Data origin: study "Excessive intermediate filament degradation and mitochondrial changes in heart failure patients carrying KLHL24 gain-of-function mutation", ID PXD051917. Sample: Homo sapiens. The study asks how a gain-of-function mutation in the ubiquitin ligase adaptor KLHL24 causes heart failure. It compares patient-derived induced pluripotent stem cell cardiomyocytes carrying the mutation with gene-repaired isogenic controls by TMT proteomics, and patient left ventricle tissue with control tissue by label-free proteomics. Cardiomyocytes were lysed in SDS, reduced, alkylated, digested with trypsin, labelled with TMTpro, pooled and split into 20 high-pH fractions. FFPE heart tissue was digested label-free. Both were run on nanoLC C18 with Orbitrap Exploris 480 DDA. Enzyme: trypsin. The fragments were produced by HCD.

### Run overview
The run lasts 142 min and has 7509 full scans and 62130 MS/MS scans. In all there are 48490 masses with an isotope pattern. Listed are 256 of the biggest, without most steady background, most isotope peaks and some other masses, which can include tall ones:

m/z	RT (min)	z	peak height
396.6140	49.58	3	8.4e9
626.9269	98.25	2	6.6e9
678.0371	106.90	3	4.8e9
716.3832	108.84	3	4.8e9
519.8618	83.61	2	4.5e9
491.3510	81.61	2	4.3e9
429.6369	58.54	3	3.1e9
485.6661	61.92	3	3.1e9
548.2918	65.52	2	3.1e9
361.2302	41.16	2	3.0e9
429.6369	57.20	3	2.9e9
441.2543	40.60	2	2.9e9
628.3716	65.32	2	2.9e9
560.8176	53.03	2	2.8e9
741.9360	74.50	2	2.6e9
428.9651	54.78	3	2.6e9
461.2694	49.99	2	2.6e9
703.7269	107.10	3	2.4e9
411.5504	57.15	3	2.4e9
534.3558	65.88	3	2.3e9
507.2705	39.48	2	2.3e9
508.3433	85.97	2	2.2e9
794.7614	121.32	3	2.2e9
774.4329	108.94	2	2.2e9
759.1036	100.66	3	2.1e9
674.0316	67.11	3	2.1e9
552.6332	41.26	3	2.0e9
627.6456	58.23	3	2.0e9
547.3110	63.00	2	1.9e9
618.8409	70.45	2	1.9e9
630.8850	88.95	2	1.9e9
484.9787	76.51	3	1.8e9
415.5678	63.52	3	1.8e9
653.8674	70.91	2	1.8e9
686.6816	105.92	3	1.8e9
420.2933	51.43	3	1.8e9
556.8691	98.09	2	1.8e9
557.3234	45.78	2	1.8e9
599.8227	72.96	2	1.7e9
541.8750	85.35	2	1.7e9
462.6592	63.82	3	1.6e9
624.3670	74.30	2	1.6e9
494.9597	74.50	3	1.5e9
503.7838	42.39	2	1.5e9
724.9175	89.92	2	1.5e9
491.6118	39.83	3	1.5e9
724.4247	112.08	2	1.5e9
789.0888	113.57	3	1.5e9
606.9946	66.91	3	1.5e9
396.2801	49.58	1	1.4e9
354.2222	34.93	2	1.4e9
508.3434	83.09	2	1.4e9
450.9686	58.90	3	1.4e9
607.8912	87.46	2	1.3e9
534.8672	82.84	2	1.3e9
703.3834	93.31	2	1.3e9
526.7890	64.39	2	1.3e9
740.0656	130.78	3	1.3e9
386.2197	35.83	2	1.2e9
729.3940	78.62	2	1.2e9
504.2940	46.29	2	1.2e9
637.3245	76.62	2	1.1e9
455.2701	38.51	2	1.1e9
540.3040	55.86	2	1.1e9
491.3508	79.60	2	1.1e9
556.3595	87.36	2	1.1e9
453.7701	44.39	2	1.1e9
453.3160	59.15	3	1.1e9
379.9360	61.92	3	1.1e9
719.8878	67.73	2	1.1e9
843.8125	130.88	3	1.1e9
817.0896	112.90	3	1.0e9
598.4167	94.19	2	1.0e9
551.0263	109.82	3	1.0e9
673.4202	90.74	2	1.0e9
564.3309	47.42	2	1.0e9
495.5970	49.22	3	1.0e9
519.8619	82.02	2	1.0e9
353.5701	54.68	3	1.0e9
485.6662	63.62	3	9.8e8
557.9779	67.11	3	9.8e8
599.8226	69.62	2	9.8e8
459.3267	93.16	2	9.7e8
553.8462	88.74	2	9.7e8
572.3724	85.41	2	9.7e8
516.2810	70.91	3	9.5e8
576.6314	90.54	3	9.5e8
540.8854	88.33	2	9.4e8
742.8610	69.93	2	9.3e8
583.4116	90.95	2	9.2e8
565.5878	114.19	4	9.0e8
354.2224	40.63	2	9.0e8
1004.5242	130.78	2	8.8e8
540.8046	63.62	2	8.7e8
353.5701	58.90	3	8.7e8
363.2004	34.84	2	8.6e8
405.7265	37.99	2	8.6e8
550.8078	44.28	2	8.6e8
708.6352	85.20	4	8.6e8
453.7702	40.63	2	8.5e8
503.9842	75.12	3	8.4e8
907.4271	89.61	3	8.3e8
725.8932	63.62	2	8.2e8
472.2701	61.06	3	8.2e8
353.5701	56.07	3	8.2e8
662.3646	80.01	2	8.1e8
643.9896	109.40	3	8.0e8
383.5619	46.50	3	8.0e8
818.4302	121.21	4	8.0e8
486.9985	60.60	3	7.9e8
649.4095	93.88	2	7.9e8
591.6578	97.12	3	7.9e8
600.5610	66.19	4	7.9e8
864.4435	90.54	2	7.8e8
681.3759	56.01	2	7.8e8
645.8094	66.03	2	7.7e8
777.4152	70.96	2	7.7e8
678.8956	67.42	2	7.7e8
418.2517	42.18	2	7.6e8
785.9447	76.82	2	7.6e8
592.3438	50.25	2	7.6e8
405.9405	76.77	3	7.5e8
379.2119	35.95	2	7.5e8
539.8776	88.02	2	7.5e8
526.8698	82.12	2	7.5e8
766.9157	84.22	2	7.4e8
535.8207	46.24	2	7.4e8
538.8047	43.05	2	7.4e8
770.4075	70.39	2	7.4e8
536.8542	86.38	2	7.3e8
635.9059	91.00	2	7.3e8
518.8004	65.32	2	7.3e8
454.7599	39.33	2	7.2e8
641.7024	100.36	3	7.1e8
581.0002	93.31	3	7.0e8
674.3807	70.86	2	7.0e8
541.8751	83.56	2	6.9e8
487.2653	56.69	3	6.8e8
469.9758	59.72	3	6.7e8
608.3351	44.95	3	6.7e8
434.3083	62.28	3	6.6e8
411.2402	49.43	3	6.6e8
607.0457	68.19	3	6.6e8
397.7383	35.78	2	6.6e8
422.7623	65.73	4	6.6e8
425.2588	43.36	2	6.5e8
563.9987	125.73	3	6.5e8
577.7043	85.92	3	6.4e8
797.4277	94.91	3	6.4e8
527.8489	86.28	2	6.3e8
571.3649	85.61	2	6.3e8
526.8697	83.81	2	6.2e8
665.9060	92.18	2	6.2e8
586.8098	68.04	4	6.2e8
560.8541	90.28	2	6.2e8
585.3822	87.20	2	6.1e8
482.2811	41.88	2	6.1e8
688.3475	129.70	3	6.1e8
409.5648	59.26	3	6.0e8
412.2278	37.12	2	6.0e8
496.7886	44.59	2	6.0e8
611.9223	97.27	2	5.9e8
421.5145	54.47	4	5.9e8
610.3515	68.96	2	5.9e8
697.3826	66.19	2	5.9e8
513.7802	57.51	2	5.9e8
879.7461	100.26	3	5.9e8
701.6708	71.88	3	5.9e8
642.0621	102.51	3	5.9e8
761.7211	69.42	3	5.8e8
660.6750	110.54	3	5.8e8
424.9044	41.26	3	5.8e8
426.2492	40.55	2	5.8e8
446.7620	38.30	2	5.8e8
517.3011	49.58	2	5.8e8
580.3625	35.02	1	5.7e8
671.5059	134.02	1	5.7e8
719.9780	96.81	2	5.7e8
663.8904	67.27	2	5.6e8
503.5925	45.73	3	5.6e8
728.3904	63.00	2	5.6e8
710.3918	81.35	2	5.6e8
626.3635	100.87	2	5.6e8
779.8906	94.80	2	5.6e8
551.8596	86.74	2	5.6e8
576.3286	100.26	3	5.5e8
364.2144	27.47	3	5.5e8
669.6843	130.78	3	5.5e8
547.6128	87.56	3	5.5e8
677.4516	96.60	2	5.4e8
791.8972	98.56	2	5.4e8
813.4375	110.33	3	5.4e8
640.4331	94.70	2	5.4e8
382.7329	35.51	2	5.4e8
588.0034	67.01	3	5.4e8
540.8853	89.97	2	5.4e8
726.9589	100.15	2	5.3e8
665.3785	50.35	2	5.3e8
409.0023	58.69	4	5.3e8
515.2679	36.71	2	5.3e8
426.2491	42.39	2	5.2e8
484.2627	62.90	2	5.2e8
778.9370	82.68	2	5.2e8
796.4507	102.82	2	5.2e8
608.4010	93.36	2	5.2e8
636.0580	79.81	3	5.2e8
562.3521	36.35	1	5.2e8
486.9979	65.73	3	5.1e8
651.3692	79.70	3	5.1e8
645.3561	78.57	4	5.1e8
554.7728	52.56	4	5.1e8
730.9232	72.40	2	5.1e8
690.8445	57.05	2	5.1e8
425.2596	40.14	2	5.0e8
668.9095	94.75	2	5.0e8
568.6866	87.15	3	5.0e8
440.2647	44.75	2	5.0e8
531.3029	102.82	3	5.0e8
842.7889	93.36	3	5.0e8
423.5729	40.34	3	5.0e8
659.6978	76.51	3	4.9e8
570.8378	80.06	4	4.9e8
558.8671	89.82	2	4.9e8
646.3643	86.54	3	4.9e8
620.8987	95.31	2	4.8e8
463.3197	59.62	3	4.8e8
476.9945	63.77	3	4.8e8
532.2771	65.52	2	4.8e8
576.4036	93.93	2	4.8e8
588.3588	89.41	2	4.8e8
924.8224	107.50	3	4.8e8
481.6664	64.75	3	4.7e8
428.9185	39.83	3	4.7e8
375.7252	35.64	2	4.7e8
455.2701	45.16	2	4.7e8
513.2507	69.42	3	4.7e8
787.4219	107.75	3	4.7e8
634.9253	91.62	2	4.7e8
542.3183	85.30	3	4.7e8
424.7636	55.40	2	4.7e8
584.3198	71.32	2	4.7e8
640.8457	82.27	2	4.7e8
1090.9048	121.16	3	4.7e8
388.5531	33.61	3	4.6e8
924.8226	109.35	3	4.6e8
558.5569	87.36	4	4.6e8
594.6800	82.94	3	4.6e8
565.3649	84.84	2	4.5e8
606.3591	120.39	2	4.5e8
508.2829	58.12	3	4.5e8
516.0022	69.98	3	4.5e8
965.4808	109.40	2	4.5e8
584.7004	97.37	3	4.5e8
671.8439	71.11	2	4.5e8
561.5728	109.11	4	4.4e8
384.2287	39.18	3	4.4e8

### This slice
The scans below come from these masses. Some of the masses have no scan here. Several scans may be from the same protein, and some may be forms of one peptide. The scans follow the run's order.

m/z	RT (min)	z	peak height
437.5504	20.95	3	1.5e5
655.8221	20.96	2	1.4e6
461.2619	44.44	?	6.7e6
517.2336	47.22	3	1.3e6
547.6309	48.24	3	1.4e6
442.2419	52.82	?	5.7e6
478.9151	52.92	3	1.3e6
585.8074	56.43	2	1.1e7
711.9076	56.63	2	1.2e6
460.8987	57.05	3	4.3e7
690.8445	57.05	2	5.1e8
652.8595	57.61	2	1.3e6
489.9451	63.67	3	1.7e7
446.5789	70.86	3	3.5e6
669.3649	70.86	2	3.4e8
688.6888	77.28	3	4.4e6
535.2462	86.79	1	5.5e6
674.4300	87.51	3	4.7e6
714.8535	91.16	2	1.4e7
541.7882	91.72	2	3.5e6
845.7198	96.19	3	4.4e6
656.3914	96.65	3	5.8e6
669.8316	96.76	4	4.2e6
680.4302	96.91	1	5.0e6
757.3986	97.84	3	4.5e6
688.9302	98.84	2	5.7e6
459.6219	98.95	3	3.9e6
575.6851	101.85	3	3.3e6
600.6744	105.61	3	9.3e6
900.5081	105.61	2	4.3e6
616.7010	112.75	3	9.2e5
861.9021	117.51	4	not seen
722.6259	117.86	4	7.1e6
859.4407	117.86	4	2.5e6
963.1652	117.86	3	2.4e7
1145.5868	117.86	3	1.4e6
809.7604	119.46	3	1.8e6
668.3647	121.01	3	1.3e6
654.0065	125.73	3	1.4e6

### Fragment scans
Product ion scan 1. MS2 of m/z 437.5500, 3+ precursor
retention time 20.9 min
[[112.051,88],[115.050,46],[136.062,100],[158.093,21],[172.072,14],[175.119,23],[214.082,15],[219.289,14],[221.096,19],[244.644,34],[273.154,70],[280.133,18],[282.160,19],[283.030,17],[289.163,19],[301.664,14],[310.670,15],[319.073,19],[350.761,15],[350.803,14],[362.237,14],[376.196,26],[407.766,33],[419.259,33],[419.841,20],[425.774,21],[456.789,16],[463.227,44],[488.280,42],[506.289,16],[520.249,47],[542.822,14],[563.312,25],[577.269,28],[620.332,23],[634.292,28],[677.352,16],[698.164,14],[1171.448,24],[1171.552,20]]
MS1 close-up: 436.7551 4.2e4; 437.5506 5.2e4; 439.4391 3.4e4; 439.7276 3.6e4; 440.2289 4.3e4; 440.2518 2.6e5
Interpreted peaks: 520.25 y6+; 463.23 y5+; 488.28 b3-H2O+; 419.26 b2+; 577.27 y7+; 634.29 y8+; 376.20 y4+; 563.31 b4+; 175.12 y1+; 620.33 b5+; 158.09 y1-NH3+; 289.16 y3+; 280.13 y7-H2O++; 677.35 b6+; 506.29 b3+; 172.07 int. GGG; 362.24 b1+
Top candidate: (tmtpro)-GGSGGGGGGSSGGR
Assignment confidence: near certain
Protein: Keratin, type II cytoskeletal 1 (KRT1, P04264) (or a close relative)

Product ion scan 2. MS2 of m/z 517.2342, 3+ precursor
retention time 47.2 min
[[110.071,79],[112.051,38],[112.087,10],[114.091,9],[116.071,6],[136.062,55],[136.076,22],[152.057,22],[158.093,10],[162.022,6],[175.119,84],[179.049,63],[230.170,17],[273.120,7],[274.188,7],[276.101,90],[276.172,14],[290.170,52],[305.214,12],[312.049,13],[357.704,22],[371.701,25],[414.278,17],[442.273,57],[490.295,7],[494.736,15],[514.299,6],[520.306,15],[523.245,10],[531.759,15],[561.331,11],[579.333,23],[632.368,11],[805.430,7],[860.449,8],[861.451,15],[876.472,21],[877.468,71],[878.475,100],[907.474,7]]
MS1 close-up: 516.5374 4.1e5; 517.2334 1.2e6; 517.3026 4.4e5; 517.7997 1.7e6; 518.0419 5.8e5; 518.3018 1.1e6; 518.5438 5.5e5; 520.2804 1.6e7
Interpreted peaks: 276.10 y2+; 110.07 immonium H; 179.05 y1+; 442.27 b1+; 290.17 b2++; 371.70 b3++; 579.33 b2+; 136.08 immonium Y; 414.28 a1+; 494.74 b5++; 305.21 intact tag; 523.25 b6++
Top candidate: (tmtpro)-HHYMDGQTPC(cam)
Assignment confidence: near certain
Protein: Mitochondrial Rho GTPase 2 (RHOT2, Q8IXI1)

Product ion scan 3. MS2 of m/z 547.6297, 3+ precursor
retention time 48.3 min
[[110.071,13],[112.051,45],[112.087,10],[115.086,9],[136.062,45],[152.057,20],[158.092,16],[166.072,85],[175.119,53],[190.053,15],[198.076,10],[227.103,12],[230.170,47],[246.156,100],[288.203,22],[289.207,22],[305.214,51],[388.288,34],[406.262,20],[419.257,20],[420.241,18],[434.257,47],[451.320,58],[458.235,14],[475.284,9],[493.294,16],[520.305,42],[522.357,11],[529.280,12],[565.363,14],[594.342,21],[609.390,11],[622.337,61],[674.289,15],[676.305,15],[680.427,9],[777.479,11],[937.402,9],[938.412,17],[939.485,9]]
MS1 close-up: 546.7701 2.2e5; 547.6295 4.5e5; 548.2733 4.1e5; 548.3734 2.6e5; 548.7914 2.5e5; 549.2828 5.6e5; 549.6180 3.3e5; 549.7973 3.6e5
Interpreted peaks: 622.34 b3+; 451.32 y1+; 305.21 intact tag; 594.34 a3+; 406.26 b1+; 493.29 b2+; 565.36 y2+; 475.28 b2-H2O+
Top candidate: (tmtpro)-TSEPENNNK(tmtpro)
Assignment confidence: near certain
Protein: Transcription factor Sp4 (SP4, Q02446)

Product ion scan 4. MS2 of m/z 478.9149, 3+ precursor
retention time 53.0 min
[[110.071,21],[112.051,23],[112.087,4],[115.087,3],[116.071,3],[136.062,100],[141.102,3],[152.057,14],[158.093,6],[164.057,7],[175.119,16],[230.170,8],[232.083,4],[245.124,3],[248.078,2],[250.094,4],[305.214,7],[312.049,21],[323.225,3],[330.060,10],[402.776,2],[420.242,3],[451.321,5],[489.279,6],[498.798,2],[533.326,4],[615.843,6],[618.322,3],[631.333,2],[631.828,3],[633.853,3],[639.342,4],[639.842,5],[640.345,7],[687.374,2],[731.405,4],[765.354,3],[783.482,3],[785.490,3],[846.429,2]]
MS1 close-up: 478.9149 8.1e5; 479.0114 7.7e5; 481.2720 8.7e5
Interpreted peaks: 110.07 immonium H; 175.12 y1+; 305.21 intact tag; 158.09 y1-NH3+; 533.33 b2+; 112.09 immonium R-NH3; 765.35 y7+
Top candidate: (tmtpro)-LDHGSGEPYR
Assignment confidence: toss-up
Protein: TSC22 domain family protein 2 (TSC22D2, O75157), if the peptide is right

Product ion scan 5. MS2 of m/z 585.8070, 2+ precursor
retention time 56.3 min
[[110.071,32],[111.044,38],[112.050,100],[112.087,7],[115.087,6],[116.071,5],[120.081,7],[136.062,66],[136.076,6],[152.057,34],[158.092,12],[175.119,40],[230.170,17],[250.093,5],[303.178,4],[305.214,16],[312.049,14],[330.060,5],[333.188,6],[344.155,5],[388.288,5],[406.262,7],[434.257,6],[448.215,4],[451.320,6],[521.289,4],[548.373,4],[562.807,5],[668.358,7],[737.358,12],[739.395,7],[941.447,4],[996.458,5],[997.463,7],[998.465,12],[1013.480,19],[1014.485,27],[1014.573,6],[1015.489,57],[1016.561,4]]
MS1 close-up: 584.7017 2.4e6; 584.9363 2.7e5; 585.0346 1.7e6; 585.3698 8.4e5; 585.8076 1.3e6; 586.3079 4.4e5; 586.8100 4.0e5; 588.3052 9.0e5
Interpreted peaks: 175.12 y1+; 305.21 intact tag; 158.09 y1-NH3+; 737.36 y7+; 112.09 immonium R-NH3; 739.40 b4+; 668.36 b3+; 120.08 immonium F; 406.26 a1+; 434.26 b1+; 344.16 y3-NH3+; 521.29 b2+
Top candidate: (tmtpro)-ESFAAGER
Assignment confidence: near certain
Protein: O-phosphoseryl-tRNA(Sec) selenium transferase (SEPSECS, Q9HD40)

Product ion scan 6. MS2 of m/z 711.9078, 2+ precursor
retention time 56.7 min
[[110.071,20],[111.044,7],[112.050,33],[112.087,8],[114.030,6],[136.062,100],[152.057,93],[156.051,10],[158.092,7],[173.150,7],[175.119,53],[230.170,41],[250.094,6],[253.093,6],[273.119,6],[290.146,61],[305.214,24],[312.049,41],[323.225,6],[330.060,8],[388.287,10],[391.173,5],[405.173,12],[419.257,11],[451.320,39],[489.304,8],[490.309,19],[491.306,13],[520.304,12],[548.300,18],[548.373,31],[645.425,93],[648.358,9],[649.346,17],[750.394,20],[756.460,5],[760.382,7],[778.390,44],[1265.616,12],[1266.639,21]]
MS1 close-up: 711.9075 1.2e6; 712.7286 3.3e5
Interpreted peaks: 645.43 y3+; 778.39 b4+; 451.32 y1+; 548.37 y2+; 305.21 intact tag; 750.39 a4+; 548.30 b2+; 649.35 b3+; 520.30 a2+; 419.26 b1+; 760.38 b4-H2O+; 756.46 y4-H2O+
Top candidate: (tmtpro)-NETEPPK(tmtpro)
Assignment confidence: near certain
Protein: Ribosome quality control complex subunit NEMF (NEMF, O60524)

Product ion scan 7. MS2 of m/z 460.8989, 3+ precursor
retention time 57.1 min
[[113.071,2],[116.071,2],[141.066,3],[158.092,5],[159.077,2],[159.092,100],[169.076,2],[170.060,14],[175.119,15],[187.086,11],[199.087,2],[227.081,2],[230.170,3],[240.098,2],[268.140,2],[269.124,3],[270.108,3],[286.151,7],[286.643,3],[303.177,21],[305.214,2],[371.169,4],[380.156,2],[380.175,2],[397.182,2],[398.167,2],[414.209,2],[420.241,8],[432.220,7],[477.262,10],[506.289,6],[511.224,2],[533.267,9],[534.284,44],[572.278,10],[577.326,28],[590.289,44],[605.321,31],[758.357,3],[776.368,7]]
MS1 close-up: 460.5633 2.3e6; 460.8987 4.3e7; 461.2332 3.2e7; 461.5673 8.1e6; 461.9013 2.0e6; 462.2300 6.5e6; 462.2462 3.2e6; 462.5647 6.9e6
Interpreted peaks: 159.09 immonium W; 590.29 y5+; 534.28 b3+; 605.32 b4+; 577.33 a4+; 303.18 y2+; 175.12 y1+; 477.26 b2+; 572.28 y5-H2O+; 533.27 y4+; 420.24 b1+; 286.15 y2-NH3+; 776.37 y6+; 432.22 y3+; 506.29 a3+; 158.09 y1-NH3+; 286.64 y5-H2O++; 141.07 int. GT-H2O; 758.36 y6-H2O+; 380.18 y6-NH3++; 414.21 y3-H2O+; 159.08 int. GT; 305.21 intact tag
Top candidate: (tmtpro)-DGGAWGTEQR
Assignment confidence: near certain
Protein: Galectin-1 (LGALS1, P09382)

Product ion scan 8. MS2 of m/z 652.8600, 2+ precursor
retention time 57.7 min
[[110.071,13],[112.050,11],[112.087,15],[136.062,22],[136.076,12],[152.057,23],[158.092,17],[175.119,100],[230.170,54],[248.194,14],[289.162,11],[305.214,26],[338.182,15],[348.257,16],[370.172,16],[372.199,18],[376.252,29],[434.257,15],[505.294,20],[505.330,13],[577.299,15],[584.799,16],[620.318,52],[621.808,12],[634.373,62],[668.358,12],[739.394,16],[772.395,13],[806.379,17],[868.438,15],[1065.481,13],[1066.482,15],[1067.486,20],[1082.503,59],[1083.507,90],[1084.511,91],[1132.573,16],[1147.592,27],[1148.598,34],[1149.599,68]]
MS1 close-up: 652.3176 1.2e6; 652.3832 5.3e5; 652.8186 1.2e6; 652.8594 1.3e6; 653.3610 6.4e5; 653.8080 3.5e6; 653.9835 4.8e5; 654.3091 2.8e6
Interpreted peaks: 175.12 y1+; 634.37 b3+; 305.21 intact tag; 158.09 y1-NH3+; 370.17 y3-NH3+; 112.09 immonium R-NH3; 772.40 y7+; 505.33 a2+
Top candidate: (tmtpro)-VETVGQPDR
Assignment confidence: very likely
Protein: Cytokine receptor-like factor 3 (CRLF3, Q8IUI8)

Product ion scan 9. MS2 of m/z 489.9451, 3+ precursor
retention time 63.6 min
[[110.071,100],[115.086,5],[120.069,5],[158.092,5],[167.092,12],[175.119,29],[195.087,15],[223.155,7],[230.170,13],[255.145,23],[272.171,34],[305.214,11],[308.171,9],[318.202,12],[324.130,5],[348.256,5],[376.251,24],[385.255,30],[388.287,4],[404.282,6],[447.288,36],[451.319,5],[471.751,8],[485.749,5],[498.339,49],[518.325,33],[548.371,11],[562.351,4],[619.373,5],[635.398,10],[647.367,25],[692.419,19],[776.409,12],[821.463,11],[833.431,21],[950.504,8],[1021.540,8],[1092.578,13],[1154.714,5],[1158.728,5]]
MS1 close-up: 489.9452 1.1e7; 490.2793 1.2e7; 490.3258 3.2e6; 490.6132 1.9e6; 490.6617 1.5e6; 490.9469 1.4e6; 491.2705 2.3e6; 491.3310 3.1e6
Interpreted peaks: 110.07 immonium H; 498.34 y4+; 447.29 b2+; 272.17 y2+; 518.33 b3+; 385.26 y3+; 175.12 y1+; 647.37 b4+; 376.25 b1+; 255.15 y2-NH3+; 833.43 b6+; 692.42 y6+; 195.09 int. GH; 1092.58 y10+; 318.20 y5++; 776.41 b5+; 167.09 int. GH-CO; 305.21 intact tag; 821.46 y7+; 635.40 y5+; 308.17 int. GHI; 1021.54 y9+; 950.50 y8+; 324.13 int. EGH; 485.75 b7++; 619.37 a4+; 158.09 y1-NH3+; 348.26 a1+
Top candidate: (tmtpro)-AAAEEGHIIPR
Assignment confidence: near certain
Protein: Tyrosyl-DNA phosphodiesterase 2 (TDP2, O95551)

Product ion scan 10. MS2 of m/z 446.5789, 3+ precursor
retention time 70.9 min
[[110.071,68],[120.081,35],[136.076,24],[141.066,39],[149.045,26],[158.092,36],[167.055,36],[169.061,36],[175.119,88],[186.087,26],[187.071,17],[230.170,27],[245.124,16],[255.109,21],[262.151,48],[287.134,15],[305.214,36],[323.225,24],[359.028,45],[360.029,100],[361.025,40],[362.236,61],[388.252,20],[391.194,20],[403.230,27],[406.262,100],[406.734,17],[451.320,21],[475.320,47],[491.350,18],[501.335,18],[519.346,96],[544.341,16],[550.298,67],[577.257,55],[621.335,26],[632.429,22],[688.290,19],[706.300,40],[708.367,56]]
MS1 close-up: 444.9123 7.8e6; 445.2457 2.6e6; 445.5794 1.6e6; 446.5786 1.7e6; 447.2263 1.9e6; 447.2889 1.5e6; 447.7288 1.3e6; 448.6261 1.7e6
Interpreted peaks: 406.26 b1+; 519.35 b2+; 175.12 y1+; 577.26 y5+; 262.15 y2+; 706.30 y6+; 305.21 intact tag; 158.09 y1-NH3+; 632.43 b3+; 391.19 y3+; 688.29 y6-H2O+; 491.35 a2+; 501.34 b2-H2O+; 245.12 y2-NH3+
Top candidate: (tmtpro)-TLLEGEESR
Assignment confidence: near certain
Protein: Keratin, type II cytoskeletal 1 (KRT1, P04264) (or a close relative)

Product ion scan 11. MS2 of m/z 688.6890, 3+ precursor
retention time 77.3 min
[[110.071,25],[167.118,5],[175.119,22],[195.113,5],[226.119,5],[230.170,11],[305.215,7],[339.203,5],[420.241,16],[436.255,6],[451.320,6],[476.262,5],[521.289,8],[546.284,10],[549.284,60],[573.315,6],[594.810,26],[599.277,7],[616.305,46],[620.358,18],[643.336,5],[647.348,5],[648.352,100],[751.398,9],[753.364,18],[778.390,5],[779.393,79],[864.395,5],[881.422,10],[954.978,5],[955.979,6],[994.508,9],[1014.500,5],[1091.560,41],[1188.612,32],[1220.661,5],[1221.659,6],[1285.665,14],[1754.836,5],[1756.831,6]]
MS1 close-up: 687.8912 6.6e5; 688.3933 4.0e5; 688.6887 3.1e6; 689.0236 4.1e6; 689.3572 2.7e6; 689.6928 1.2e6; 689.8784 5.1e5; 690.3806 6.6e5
Interpreted peaks: 648.35 b3+; 779.39 b4+; 549.28 b2+; 616.31 y5+; 1091.56 y9+; 1188.61 y10+; 594.81 y10++; 110.07 immonium H; 175.12 y1+; 753.36 y6+; 620.36 a3+; 420.24 b1+; 1285.67 y11+; 881.42 y7+; 546.28 y9++; 994.51 y8+; 751.40 a4+; 521.29 a2+; 305.22 intact tag; 599.28 y5-NH3+; 436.26 int. PPLQ; 573.32 int. PPLQH; 226.12 int. PQ; 195.11 int. PP; 643.34 y11++; 339.20 int. PLQ; 864.40 y7-NH3+; 476.26 int. PLQH; 167.12 int. PP-CO
Top candidate: (tmtpro)-DEVMPPPLQHPQTDR
Assignment confidence: near certain
Protein: Striatin-interacting protein 1 (STRIP1, Q5VSL9)

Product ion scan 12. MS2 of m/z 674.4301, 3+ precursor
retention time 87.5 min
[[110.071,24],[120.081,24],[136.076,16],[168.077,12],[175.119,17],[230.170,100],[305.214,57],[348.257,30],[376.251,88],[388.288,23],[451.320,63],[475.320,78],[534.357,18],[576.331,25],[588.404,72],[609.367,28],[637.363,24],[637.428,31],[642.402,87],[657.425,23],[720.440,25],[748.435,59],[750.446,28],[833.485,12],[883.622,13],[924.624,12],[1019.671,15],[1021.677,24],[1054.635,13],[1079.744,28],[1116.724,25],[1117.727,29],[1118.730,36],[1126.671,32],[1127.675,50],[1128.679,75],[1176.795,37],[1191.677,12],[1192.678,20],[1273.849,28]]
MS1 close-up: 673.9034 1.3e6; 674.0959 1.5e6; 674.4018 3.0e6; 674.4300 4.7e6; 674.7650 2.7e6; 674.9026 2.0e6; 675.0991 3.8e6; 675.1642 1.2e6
Interpreted peaks: 376.25 b1+; 475.32 b2+; 588.40 b3+; 451.32 y1+; 748.44 b4+; 305.21 intact tag; 1176.80 y5+; 637.43 y6++; 348.26 a1+; 1273.85 y6+; 1079.74 y4+; 720.44 a4+; 883.62 y2+
Top candidate: (tmtpro)-AVLC(cam)PPPVK(tmtpro)K(tmtpro)
Assignment confidence: near certain
Protein: Ras-related C3 botulinum toxin substrate 1 (RAC1, P63000) (or a close relative)

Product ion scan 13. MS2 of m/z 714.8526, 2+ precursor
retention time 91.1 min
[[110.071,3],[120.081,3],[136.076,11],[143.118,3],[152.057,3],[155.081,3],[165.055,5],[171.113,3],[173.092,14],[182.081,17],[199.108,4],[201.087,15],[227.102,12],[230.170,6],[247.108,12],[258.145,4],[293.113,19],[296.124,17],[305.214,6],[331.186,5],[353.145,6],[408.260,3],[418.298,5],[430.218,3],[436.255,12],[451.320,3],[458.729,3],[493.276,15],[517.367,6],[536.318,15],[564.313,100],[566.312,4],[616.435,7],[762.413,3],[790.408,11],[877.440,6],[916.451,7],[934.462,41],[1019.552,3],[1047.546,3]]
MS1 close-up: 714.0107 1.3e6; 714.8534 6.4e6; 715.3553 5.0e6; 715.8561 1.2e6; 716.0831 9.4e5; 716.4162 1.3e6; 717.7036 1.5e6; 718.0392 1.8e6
Interpreted peaks: 564.31 b3+; 934.46 b7+; 293.11 y2-H2O+; 182.08 y1+; 493.28 b2+; 201.09 int. AE; 536.32 a3+; 173.09 int. AE-CO; 227.10 int. PE; 436.26 b1+; 790.41 b5+; 136.08 immonium Y; 916.45 b7-H2O+; 877.44 b6+; 305.21 intact tag; 199.11 int. PE-CO; 258.15 int. SGL; 143.12 int. GL-CO; 1047.55 b8+; 408.26 a1+; 171.11 int. GL; 1019.55 a8+; 762.41 a5+
Top candidate: (tmtpro)-MGAPESGLAEY
Assignment confidence: near certain
Protein: Ferritin heavy chain (FTH1, P02794)

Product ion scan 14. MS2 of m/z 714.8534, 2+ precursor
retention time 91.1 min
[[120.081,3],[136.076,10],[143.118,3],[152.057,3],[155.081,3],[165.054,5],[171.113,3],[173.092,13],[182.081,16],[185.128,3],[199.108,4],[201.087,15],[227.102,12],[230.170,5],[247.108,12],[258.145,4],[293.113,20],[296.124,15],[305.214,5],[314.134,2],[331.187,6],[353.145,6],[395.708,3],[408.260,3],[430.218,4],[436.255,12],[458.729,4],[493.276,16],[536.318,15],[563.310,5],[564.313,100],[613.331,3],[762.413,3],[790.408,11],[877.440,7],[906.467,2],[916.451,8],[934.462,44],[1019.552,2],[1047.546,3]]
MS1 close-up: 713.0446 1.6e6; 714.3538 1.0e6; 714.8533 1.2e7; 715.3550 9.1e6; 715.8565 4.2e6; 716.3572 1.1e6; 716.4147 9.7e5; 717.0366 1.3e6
The same precursor as scan 13 and at about the same time. The peaks in common include scan 13's b1+, b2+, b3+, b5+, b6+, b7+, b8+ and y1+.
Interpreted peaks: 564.31 b3+; 934.46 b7+; 293.11 y2-H2O+; 493.28 b2+; 182.08 y1+; 296.12 int. PES-H2O; 201.09 int. AE; 536.32 a3+; 173.09 int. AE-CO; 436.26 b1+; 227.10 int. PE; 790.41 b5+; 136.08 immonium Y; 916.45 b7-H2O+; 877.44 b6+; 305.21 intact tag; 199.11 int. PE-CO; 258.15 int. SGL; 762.41 a5+; 1047.55 b8+; 408.26 a1+; 171.11 int. GL; 143.12 int. GL-CO; 185.13 int. LA; 314.13 int. PES; 906.47 a7+; 1019.55 a8+
Top candidate: (tmtpro)-MGAPESGLAEY
Assignment confidence: near certain
Protein: Ferritin heavy chain (FTH1, P02794)

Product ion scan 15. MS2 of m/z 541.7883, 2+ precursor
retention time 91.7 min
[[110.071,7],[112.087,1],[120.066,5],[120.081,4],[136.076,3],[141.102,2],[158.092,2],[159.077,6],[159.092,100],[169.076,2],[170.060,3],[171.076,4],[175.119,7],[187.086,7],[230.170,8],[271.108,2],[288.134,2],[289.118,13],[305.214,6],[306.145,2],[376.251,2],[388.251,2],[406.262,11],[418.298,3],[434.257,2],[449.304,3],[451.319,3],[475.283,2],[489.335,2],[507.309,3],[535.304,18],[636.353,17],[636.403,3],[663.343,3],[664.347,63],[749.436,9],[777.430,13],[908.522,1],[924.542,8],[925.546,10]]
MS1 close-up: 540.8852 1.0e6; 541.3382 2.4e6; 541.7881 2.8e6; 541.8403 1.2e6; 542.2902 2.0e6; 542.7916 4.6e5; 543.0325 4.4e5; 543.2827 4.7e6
Interpreted peaks: nothing assigned
Top candidate: no reliable match

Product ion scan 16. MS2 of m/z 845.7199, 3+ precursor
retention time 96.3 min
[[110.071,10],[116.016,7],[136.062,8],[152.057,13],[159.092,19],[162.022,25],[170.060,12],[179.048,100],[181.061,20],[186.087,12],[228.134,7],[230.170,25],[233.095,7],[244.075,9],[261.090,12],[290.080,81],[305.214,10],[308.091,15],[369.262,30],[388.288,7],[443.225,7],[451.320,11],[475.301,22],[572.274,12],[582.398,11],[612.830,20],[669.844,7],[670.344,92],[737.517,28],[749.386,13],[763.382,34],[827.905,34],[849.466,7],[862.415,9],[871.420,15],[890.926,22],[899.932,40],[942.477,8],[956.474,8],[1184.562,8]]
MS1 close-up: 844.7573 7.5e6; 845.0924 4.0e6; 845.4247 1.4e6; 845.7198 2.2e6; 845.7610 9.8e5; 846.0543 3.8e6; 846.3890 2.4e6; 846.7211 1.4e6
Interpreted peaks: 179.05 y1+; 670.34 b6++; 290.08 y2-H2O+; 899.93 b10++; 763.38 b7++; 827.91 b8++; 369.26 b1++; 737.52 b1+; 890.93 b10-H2O++; 475.30 b3++; 612.83 b5++; 159.09 immonium W; 308.09 y2+; 871.42 b9++; 186.09 int. NA; 261.09 int. ME; 305.21 intact tag; 862.42 b9-H2O++; 956.47 b11++; 233.10 int. ME-CO; 228.13 int. LN
Top candidate: (tmtpro)-K(tmtpro)PDC(cam)DDWESGLNAMEC(cam)
Assignment confidence: near certain
Protein: Ferritin heavy chain (FTH1, P02794)

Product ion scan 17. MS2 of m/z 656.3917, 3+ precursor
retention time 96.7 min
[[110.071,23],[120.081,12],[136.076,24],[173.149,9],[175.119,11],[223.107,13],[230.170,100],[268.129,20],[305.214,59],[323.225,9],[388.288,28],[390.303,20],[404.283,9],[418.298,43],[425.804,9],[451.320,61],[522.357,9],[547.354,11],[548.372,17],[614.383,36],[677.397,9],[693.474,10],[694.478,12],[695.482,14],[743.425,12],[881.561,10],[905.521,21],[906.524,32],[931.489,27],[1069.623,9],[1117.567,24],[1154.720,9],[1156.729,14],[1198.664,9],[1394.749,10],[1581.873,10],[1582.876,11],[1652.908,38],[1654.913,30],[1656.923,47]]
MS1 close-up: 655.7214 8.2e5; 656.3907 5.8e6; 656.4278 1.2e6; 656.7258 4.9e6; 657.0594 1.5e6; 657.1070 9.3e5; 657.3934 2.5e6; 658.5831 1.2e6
Interpreted peaks: 451.32 y1+; 305.21 intact tag; 418.30 b1+; 614.38 y2+; 931.49 y5+; 136.08 immonium Y; 1117.57 y6+; 390.30 a1+; 743.43 y3+; 547.35 b4++; 425.80 b2++; 677.40 b6++
Top candidate: (tmtpro)-LK(tmtpro)WGMEYK(tmtpro)
Assignment confidence: near certain
Protein: Small nuclear ribonucleoprotein F (SNRPF, P62306)

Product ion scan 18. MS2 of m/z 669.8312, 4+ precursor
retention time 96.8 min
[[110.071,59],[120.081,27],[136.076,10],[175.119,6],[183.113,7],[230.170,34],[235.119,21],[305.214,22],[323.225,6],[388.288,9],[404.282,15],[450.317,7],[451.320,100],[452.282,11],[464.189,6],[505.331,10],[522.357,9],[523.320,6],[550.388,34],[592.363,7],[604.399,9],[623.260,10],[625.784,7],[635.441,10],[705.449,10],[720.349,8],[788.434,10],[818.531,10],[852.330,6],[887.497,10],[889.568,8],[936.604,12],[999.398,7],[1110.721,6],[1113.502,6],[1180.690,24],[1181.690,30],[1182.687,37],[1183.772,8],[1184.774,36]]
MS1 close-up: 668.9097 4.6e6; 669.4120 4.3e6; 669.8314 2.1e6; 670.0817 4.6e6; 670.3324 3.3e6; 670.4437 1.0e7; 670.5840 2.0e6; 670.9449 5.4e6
Interpreted peaks: 451.32 y1+; 110.07 immonium H; 550.39 y2+; 120.08 immonium F; 305.21 intact tag; 623.26 int. PHLC(cam)D; 136.08 immonium Y; 999.40 b8+; 464.19 b4+; 852.33 b7+; 1113.50 b18++
Top candidate: NDPHLC(cam)DFIETHYLNEQVK(tmtpro)
Assignment confidence: very likely
Protein: Ferritin heavy chain (FTH1, P02794)

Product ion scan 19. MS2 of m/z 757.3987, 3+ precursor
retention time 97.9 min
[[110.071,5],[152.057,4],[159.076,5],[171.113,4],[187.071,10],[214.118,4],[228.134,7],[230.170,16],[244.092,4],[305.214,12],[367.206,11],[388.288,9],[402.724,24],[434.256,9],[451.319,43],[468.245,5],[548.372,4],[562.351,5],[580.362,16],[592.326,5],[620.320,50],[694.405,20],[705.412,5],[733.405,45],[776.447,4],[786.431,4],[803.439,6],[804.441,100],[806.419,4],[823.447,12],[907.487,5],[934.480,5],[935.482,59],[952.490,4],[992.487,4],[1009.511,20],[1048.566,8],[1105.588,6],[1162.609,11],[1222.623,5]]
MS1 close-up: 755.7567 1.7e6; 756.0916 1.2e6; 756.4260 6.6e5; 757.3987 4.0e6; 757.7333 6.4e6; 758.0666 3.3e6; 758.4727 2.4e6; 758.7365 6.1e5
Interpreted peaks: 804.44 b5+; 935.48 b6+; 620.32 b3+; 733.41 b4+; 451.32 y1+; 694.41 y3+; 1009.51 y6+; 580.36 y2+; 823.45 y4+; 305.21 intact tag; 1162.61 b9+; 187.07 int. GE; 434.26 b1+; 1048.57 b7+; 228.13 int. LGG; 1105.59 b8+; 934.48 y5-H2O+; 562.35 y2-H2O+; 159.08 int. GE-CO; 592.33 a3+; 907.49 a6+; 1222.62 y9+; 705.41 a4+; 244.09 int. EN; 776.45 a5+; 806.42 y4-NH3+; 171.11 int. LG; 992.49 y6-NH3+; 786.43 b5-H2O+; 214.12 int. GGV; 952.49 y5+
Top candidate: (tmtpro)-EGEIAMLGGVGEENEK(tmtpro)
Assignment confidence: near certain
Protein: Cytokine receptor-like factor 3 (CRLF3, Q8IUI8)

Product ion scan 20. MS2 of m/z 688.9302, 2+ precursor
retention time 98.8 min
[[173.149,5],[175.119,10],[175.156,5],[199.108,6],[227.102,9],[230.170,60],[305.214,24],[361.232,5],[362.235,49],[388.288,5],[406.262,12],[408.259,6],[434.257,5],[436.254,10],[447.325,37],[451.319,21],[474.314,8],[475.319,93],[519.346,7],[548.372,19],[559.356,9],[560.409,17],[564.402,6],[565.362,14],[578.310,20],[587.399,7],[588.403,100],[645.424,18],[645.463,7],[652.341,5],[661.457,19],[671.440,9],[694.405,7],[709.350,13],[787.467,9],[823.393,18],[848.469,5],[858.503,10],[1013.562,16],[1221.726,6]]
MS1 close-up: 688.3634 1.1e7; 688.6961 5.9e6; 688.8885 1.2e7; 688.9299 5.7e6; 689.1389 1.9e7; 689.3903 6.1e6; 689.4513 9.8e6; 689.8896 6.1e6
Interpreted peaks: 475.32 b2+; 362.24 b1+; 447.33 a2+; 305.21 intact tag; 451.32 y1+; 548.37 y2+
Top candidate: (tmtpro)-GLPWAPK(tmtpro)
Assignment confidence: very likely
Protein: Striatin-interacting protein 1 (STRIP1, Q5VSL9) (or a close relative)
Likely interfering peptide: (tmtpro)-ESGMNLNPEVEGTLIR, charge 3, m/z 688.36; its peaks: 175.12 y1+; 559.36 y5+; 578.31 b3+; 709.35 b4+; 787.47 y7+; 823.39 b5+; 1013.56 y9+

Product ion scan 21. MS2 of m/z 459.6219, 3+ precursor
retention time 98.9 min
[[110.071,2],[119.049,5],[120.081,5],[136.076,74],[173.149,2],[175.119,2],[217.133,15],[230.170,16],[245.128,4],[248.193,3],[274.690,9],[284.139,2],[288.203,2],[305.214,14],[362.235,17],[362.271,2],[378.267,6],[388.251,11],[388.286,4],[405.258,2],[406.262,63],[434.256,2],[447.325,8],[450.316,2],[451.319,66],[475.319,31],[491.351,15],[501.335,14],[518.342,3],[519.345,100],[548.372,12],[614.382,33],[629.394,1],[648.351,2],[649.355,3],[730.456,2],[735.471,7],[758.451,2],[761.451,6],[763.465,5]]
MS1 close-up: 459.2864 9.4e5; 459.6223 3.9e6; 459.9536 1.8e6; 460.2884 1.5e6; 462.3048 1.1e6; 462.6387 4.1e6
Same neutral mass as scan 20, in a different charge state and at about the same time. The peaks in common include that scan's b1+, b2+, y1+ and y2+.
Interpreted peaks: 451.32 y1+; 475.32 b2+; 362.24 b1+; 305.21 intact tag; 548.37 y2+; 274.69 y2++; 447.33 a2+; 758.45 b4+; 730.46 a4+
Top candidate: (tmtpro)-GLPWAPK(tmtpro)
Assignment confidence: near certain
Protein: Striatin-interacting protein 1 (STRIP1, Q5VSL9) (or a close relative)

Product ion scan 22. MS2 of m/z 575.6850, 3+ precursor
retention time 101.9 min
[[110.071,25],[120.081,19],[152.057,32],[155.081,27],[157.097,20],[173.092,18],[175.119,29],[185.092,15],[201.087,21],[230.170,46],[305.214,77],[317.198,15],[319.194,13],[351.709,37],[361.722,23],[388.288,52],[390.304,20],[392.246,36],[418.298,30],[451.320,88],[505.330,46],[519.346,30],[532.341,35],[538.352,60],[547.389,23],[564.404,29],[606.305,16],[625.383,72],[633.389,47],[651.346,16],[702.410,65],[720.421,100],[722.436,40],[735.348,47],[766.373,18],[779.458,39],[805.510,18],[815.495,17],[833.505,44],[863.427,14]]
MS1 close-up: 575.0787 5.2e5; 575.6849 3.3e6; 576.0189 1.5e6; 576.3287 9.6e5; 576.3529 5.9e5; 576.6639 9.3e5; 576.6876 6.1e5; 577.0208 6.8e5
Interpreted peaks: 720.42 b4+; 451.32 y1+; 305.21 intact tag; 625.38 y3+; 702.41 b4-H2O+; 538.35 y2+; 633.39 b3+; 505.33 b2+; 833.51 b5+; 722.44 y4+; 779.46 y5+; 392.25 b1+; 155.08 int. GP; 361.72 y4++; 157.10 int. PS-CO; 805.51 a5+; 815.50 b5-H2O+; 185.09 int. PS
Top candidate: (tmtpro)-SLQSLLGPSSK(tmtpro)
Assignment confidence: near certain
Protein: Coronin-7 (CORO7, P57737)

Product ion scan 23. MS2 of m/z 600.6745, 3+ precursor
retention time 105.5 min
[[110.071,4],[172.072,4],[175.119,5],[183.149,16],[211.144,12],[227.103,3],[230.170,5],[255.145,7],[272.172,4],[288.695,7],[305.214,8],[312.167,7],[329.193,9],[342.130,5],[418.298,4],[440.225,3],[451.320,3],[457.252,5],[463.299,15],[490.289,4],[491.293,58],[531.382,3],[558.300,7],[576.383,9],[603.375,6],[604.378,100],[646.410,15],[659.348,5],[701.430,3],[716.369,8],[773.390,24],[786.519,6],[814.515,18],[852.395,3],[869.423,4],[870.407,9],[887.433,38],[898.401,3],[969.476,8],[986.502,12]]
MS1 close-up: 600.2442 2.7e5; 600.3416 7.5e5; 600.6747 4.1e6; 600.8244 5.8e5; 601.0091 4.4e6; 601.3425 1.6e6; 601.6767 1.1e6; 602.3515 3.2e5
Interpreted peaks: 604.38 b2+; 491.29 b1+; 887.43 y9+; 773.39 y8+; 814.52 b4+; 183.15 int. IP-CO; 463.30 a1+; 211.14 int. IP; 986.50 y10+; 329.19 y3+; 576.38 a2+; 870.41 y9-NH3+; 305.21 intact tag; 716.37 y7+; 969.48 y10-NH3+; 312.17 y3-NH3+; 558.30 y5+; 255.15 y2-NH3+; 786.52 a4+; 457.25 y4+; 659.35 y6+; 175.12 y1+; 272.17 y2+; 172.07 int. NG; 869.42 y9-H2O+; 701.43 b3+; 440.23 y4-NH3+
Top candidate: (tmtpro)-WIPLVNGGTTQGPR
Assignment confidence: near certain
Protein: Mitochondrial Rho GTPase 2 (RHOT2, Q8IXI1)

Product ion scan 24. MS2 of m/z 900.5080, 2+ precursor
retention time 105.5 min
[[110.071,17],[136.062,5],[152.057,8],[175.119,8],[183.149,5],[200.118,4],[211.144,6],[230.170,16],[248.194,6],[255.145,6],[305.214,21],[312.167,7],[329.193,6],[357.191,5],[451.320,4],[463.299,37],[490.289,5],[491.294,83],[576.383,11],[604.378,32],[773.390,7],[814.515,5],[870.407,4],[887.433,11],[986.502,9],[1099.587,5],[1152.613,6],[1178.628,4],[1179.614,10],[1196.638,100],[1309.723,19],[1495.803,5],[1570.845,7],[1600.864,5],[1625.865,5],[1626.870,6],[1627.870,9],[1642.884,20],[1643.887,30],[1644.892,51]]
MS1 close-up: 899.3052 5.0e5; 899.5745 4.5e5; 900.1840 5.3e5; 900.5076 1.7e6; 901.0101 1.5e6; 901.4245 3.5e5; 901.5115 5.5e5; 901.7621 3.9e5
The same neutral mass as scan 23, at another charge and at about the same time. Shared peaks include scan 23's b1+, b2+, b4+, y1+, y3+, y8+, y9+ and y10+.
Interpreted peaks: 1196.64 y12+; 491.29 b1+; 463.30 a1+; 604.38 b2+; 305.21 intact tag; 1309.72 y13+; 576.38 a2+; 887.43 y9+; 1179.61 y12-NH3+; 986.50 y10+; 175.12 y1+; 773.39 y8+; 312.17 y3-NH3+; 211.14 int. IP; 255.15 y2-NH3+; 329.19 y3+; 814.52 b4+; 1099.59 y11+; 183.15 int. IP-CO; 870.41 y9-NH3+; 1178.63 y12-H2O+
Top candidate: (tmtpro)-WIPLVNGGTTQGPR
Assignment confidence: near certain
Protein: Mitochondrial Rho GTPase 2 (RHOT2, Q8IXI1)

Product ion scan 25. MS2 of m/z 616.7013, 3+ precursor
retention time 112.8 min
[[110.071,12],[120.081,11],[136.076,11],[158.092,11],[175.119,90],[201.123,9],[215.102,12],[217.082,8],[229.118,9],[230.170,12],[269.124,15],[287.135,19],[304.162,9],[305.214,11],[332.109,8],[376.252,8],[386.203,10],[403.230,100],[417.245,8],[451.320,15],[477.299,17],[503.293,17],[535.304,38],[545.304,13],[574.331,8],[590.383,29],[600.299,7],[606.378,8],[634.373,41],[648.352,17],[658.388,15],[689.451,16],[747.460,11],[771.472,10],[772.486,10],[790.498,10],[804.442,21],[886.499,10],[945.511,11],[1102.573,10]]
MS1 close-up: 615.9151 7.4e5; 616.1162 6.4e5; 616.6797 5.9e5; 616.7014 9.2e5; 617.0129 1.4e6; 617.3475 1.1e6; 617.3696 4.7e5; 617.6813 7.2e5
Interpreted peaks: 175.12 y1+; 590.38 b3+; 477.30 b2+; 503.29 y5+; 689.45 b4+; 945.51 y9+; 305.21 intact tag; 158.09 y1-NH3+; 772.49 b5-H2O+; 790.50 b5+; 376.25 b1+
Top candidate: (tmtpro)-ATLVTITNNIGSIAR
Assignment confidence: near certain
Protein: Pantothenate kinase 1 (PANK1, Q8TE04)
Likely interfering peptide: (tmtpro)-TEVLSEDLLQIER, charge 3, m/z 617.01; its peaks: 304.16 y2+; 417.25 y3+; 535.30 b2+; 545.30 y4+; 634.37 b3+; 658.39 y5+; 747.46 b4+; 771.47 y6+; 886.50 y7+; 1102.57 y9+

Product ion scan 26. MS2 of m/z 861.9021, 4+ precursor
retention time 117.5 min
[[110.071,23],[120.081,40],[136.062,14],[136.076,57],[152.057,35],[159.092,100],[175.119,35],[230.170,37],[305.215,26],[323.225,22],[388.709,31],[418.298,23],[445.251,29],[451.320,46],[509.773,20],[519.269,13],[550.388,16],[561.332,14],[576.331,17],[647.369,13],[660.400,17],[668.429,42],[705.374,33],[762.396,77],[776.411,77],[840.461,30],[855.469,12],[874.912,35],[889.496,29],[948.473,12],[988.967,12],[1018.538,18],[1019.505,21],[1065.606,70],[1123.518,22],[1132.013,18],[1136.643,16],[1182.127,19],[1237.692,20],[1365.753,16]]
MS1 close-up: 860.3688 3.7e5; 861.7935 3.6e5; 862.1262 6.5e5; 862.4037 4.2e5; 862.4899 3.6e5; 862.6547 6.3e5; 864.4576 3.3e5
Interpreted peaks: 159.09 immonium W; 762.40 b4+; 136.08 immonium Y; 120.08 immonium F; 175.12 y1+; 874.91 y14++; 305.22 intact tag; 418.30 b1+; 1123.52 y9+; 1019.51 b6+; 1132.01 y19++; 647.37 b3+; 519.27 y4+; 988.97 y16++; 948.47 b5+
Top candidate: (tmtpro)-LNDDWAYGNDLDARPWDFQAEEC(cam)ALR
Assignment confidence: very likely
Protein: Striatin-interacting protein 1 (STRIP1, Q5VSL9)
Likely interfering peptide: (tmtpro)-EAAEAIEAEGATAPLTELLHSR, charge 3, m/z 861.79; its peaks: 576.33 b3+; 705.37 b4+; 776.41 b5+; 855.47 y7+; 889.50 b6+; 1018.54 b7+; 1065.61 y9+; 1136.64 y10+; 1237.69 y11+; 1365.75 y13+

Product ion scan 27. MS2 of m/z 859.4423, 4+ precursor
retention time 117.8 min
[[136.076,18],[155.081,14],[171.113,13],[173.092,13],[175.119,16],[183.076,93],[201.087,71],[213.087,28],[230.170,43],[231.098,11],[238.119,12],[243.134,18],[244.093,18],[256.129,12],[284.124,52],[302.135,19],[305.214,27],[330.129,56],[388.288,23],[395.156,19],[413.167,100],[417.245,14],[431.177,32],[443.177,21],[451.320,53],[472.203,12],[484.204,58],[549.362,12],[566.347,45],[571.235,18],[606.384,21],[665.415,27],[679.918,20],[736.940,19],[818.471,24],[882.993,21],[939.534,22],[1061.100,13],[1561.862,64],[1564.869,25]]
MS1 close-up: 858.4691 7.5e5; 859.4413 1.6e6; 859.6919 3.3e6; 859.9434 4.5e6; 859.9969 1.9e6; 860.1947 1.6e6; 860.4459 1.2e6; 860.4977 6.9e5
Interpreted peaks: 413.17 b4-H2O+; 183.08 b2-H2O+; 201.09 b2+; 484.20 b5-H2O+; 330.13 b3+; 451.32 y1+; 566.35 y2+; 431.18 b4+; 213.09 int. ET-H2O; 665.42 y3+; 305.21 intact tag; 818.47 y8++; 939.53 y10++; 882.99 y9++; 606.38 y5++; 443.18 int. PTED; 679.92 y6++; 302.14 a3+; 736.94 y7++; 136.08 immonium Y; 571.24 b6-H2O+; 244.09 int. DQ; 243.13 int. EI; 155.08 int. GP; 173.09 a2+; 238.12 int. GPT-H2O; 472.20 int. EDQV; 549.36 y4++; 256.13 int. GPT; 231.10 int. ET
Top candidate: (ac)-SAETASGPTEDQVEILEYNFNK(tmtpro)VDK(tmtpro)
Assignment confidence: near certain
Protein: Homeodomain-only protein (HOPX, Q9BPY8)

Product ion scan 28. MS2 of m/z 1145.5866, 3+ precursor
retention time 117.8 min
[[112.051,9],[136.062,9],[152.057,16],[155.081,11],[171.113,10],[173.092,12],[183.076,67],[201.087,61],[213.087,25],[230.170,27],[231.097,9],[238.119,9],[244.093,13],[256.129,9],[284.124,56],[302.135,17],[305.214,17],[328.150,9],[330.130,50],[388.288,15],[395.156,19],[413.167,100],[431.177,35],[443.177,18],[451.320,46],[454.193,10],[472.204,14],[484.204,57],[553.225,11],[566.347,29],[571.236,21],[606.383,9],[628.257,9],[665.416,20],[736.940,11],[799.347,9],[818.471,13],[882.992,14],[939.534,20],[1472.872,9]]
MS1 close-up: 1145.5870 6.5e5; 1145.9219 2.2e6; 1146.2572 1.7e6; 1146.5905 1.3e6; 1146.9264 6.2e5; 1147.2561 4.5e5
Same neutral mass as scan 27, in a different charge state and at about the same time. Shared peaks include scan 27's y1+, y2+, y3+, y5++, y7++, y8++, y9++ and y10++.
Interpreted peaks: 413.17 b4-H2O+; 183.08 b2-H2O+; 201.09 b2+; 484.20 b5-H2O+; 330.13 b3+; 451.32 y1+; 431.18 b4+; 566.35 y2+; 213.09 int. ET-H2O; 571.24 b6-H2O+; 939.53 y10++; 665.42 y3+; 443.18 int. PTED; 302.14 a3+; 305.21 intact tag; 472.20 int. EDQV; 882.99 y9++; 818.47 y8++; 244.09 int. DQ; 173.09 a2+; 155.08 int. GP; 736.94 y7++; 231.10 int. ET; 1472.87 y7+; 606.38 y5++; 628.26 b7-H2O+; 256.13 int. GPT; 328.15 int. PTE; 238.12 int. GPT-H2O
Top candidate: (ac)-SAETASGPTEDQVEILEYNFNK(tmtpro)VDK(tmtpro)
Assignment confidence: very likely
Protein: Homeodomain-only protein (HOPX, Q9BPY8)

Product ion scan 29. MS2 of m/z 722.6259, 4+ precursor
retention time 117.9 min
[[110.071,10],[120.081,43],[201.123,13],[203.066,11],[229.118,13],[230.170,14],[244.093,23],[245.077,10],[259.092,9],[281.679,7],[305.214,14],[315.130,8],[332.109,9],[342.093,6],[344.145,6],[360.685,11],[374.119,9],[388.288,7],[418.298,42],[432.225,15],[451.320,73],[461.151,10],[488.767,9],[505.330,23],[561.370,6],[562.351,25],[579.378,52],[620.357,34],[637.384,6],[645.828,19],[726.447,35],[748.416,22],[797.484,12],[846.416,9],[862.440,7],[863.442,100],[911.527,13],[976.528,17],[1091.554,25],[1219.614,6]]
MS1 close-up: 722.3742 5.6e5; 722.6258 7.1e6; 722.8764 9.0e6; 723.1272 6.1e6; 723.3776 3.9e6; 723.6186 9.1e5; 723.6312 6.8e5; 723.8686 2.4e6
Interpreted peaks: 863.44 b5+; 451.32 y1+; 579.38 y2+; 120.08 immonium F; 418.30 b1+; 726.45 y3+; 620.36 b3+; 562.35 y2-NH3+; 1091.55 b7+; 244.09 int. DQ; 505.33 b2+; 748.42 b4+; 976.53 b6+; 305.21 intact tag; 911.53 y5+; 229.12 int. DL; 201.12 int. LS; 797.48 y4+; 203.07 int. SD; 245.08 int. DE; 461.15 int. SDEE; 846.42 b5-NH3+; 332.11 int. SDE; 374.12 int. DEE; 259.09 int. EE; 315.13 int. DQA; 281.68 y2-NH3++; 561.37 y2-H2O+; 1219.61 b8+; 344.15 int. DLD
Top candidate: (tmtpro)-LSDQDLDQALSDEELNAFQK(tmtpro)
Assignment confidence: near certain
Protein: Mitochondrial Rho GTPase 2 (RHOT2, Q8IXI1)

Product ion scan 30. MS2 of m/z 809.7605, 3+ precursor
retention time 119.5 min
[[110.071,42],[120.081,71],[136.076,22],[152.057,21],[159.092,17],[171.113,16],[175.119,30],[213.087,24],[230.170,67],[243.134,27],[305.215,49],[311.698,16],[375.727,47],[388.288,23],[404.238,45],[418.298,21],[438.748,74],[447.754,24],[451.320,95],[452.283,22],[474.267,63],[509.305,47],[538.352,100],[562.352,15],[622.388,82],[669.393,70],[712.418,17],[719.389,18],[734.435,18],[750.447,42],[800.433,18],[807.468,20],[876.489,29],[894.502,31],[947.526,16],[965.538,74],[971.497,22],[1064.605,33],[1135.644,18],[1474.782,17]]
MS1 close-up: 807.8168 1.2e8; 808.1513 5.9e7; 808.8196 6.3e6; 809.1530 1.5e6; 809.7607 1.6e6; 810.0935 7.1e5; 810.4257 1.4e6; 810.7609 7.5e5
Interpreted peaks: 538.35 y2+; 451.32 y1+; 622.39 b3+; 965.54 b7+; 120.08 immonium F; 669.39 y3+; 305.22 intact tag; 509.31 b2+; 750.45 b4+; 1064.61 b8+; 894.50 b6+; 876.49 b6-H2O+; 452.28 b1+; 971.50 y6+; 807.47 b5+; 1135.64 b9+; 800.43 y4+; 947.53 b7-H2O+; 171.11 int. GL
Top candidate: (tmtpro)-FGLQGSAVASSFGNMMSK(tmtpro)
Assignment confidence: near certain
Protein: Pantothenate kinase 1 (PANK1, Q8TE04)

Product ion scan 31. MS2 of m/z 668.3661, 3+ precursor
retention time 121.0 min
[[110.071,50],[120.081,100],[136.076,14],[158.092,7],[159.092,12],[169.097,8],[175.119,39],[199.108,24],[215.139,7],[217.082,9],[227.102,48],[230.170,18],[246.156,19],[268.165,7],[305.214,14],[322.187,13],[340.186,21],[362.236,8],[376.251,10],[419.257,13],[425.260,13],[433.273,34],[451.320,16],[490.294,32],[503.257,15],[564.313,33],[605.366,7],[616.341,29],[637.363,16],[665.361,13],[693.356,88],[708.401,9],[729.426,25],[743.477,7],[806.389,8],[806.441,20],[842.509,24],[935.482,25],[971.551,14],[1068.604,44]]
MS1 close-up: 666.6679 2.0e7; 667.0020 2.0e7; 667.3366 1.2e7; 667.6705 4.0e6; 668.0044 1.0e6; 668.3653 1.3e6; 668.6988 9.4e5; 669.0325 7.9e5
Interpreted peaks: 693.36 b4+; 227.10 int. EP; 1068.60 y9+; 175.12 y1+; 433.27 b2+; 564.31 b3+; 616.34 y5+; 729.43 y6+; 935.48 b6+; 842.51 y7+; 199.11 int. EP-CO; 340.19 int. LEP; 806.44 b5+; 246.16 y2+; 503.26 y4+; 971.55 y8+; 305.21 intact tag; 665.36 a4+; 362.24 b1+; 158.09 y1-NH3+
Top candidate: (tmtpro)-GAMELEPELLLQEAR
Assignment confidence: near certain
Protein: Cytokine receptor-like factor 3 (CRLF3, Q8IUI8)

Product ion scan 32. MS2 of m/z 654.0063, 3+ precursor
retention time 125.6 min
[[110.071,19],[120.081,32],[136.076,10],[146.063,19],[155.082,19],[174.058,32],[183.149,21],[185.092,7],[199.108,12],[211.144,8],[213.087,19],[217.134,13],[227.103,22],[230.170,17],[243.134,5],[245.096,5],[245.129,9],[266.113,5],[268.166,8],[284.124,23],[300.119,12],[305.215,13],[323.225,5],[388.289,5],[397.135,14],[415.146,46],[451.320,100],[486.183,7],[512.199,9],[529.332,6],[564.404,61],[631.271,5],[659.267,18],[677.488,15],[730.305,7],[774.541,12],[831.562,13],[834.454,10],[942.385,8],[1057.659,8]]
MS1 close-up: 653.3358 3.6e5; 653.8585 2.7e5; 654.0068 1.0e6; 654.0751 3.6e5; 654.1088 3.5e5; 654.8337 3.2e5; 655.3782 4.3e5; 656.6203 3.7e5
Interpreted peaks: 451.32 y1+; 564.40 y2+; 415.15 int. PDSD; 174.06 b1+; 120.08 immonium F; 284.12 int. APD; 227.10 int. PE; 183.15 int. PL-CO; 146.06 a1+; 213.09 int. PD; 155.08 int. GP; 659.27 int. PDSDPF; 677.49 y3+; 305.22 intact tag; 831.56 y5+; 217.13 int. PF-CO; 774.54 y4+; 300.12 int. PDS; 199.11 int. PE-CO; 512.20 int. PDSDP; 245.13 int. PF; 268.17 int. GPL; 211.14 int. PL; 1057.66 y7+; 185.09 int. PD-CO; 529.33 y7++; 245.10 b2+
Top candidate: (ac)-MAPDSDPFPEGPLLK(tmtpro)
Assignment confidence: near certain
Protein: ATPase family gene 2 protein homolog B (AFG2B, Q9BVQ7)

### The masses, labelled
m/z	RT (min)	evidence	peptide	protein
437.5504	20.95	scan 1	(tmtpro)-GGSGGGGGGSSGGR	KRT1 (or a close relative)
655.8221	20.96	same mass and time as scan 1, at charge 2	(tmtpro)-GGSGGGGGGSSGGR	KRT1 (or a close relative)
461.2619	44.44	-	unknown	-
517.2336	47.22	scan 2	(tmtpro)-HHYMDGQTPC(cam)	RHOT2
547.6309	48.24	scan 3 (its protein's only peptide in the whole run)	(tmtpro)-TSEPENNNK(tmtpro)	SP4 (rests on one peptide)
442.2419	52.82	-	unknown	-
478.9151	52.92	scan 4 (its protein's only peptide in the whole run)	(tmtpro)-LDHGSGEPYR (uncertain)	TSC22D2, if the peptide is right (rests on one peptide)
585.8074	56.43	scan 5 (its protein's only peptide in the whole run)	(tmtpro)-ESFAAGER	SEPSECS (rests on one peptide)
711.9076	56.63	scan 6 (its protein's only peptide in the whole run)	(tmtpro)-NETEPPK(tmtpro)	NEMF (rests on one peptide)
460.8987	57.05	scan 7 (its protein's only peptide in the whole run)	(tmtpro)-DGGAWGTEQR	LGALS1 (rests on one peptide)
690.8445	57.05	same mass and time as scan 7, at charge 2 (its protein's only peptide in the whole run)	(tmtpro)-DGGAWGTEQR	LGALS1 (rests on one peptide)
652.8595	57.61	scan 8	(tmtpro)-VETVGQPDR	CRLF3
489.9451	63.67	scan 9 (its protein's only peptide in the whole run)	(tmtpro)-AAAEEGHIIPR	TDP2 (rests on one peptide)
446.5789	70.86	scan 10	(tmtpro)-TLLEGEESR	KRT1 (or a close relative)
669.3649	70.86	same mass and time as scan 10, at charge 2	(tmtpro)-TLLEGEESR	KRT1 (or a close relative)
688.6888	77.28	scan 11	(tmtpro)-DEVMPPPLQHPQTDR	STRIP1
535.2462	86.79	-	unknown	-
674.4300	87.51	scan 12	(tmtpro)-AVLC(cam)PPPVK(tmtpro)K(tmtpro)	RAC1 (or a close relative)
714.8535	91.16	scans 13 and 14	(tmtpro)-MGAPESGLAEY	FTH1
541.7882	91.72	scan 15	unknown	-
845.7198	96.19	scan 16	(tmtpro)-K(tmtpro)PDC(cam)DDWESGLNAMEC(cam)	FTH1
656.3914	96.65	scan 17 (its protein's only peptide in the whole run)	(tmtpro)-LK(tmtpro)WGMEYK(tmtpro)	SNRPF (rests on one peptide)
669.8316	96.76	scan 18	NDPHLC(cam)DFIETHYLNEQVK(tmtpro)	FTH1
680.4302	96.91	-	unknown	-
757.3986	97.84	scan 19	(tmtpro)-EGEIAMLGGVGEENEK(tmtpro)	CRLF3
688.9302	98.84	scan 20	(tmtpro)-GLPWAPK(tmtpro)	STRIP1 (or a close relative)
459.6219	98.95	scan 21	(tmtpro)-GLPWAPK(tmtpro)	STRIP1 (or a close relative)
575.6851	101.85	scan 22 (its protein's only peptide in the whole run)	(tmtpro)-SLQSLLGPSSK(tmtpro)	CORO7 (rests on one peptide)
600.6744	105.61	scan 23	(tmtpro)-WIPLVNGGTTQGPR	RHOT2
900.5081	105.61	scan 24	(tmtpro)-WIPLVNGGTTQGPR	RHOT2
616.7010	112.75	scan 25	(tmtpro)-ATLVTITNNIGSIAR	PANK1
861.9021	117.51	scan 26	(tmtpro)-LNDDWAYGNDLDARPWDFQAEEC(cam)ALR	STRIP1
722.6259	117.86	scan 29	(tmtpro)-LSDQDLDQALSDEELNAFQK(tmtpro)	RHOT2
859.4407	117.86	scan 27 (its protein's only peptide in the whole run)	(ac)-SAETASGPTEDQVEILEYNFNK(tmtpro)VDK(tmtpro)	HOPX (rests on one peptide)
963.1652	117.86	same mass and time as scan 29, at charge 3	(tmtpro)-LSDQDLDQALSDEELNAFQK(tmtpro)	RHOT2
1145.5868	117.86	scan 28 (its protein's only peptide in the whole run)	(ac)-SAETASGPTEDQVEILEYNFNK(tmtpro)VDK(tmtpro)	HOPX (rests on one peptide)
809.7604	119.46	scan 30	(tmtpro)-FGLQGSAVASSFGNMMSK(tmtpro)	PANK1
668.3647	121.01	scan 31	(tmtpro)-GAMELEPELLLQEAR	CRLF3
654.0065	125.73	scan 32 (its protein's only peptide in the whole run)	(ac)-MAPDSDPFPEGPLLK(tmtpro)	AFG2B (rests on one peptide)

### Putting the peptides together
- Scans 1 and 10: 2 peptides of Keratin, type II cytoskeletal 1 (KRT1, P04264). These scans cover residues 484-492 and 589-602 of its 644 residues.
- Scans 2, 23, 24 and 29: 3 peptides of Mitochondrial Rho GTPase 2 (RHOT2, Q8IXI1). These scans cover residues 97-110, 195-214 and 510-519 of its 618 residues.
- Scans 8, 19 and 31: 3 peptides of Cytokine receptor-like factor 3 (CRLF3, Q8IUI8). These scans cover residues 3-17, 112-127 and 321-329 of its 442 residues.
- Scans 11, 20, 21 and 26: 3 peptides of Striatin-interacting protein 1 (STRIP1, Q5VSL9). These scans cover residues 401-415, 421-427 and 747-772 of its 837 residues. 1 of the peptides could also come from a close relative.
- Scans 13, 14, 16 and 18: 3 peptides of Ferritin heavy chain (FTH1, P02794). These scans cover residues 88-103, 126-144 and 159-169 of its 183 residues.
- Scans 25 and 30: 2 peptides of Pantothenate kinase 1 (PANK1, Q8TE04). These scans cover residues 486-503 and 517-531 of its 598 residues.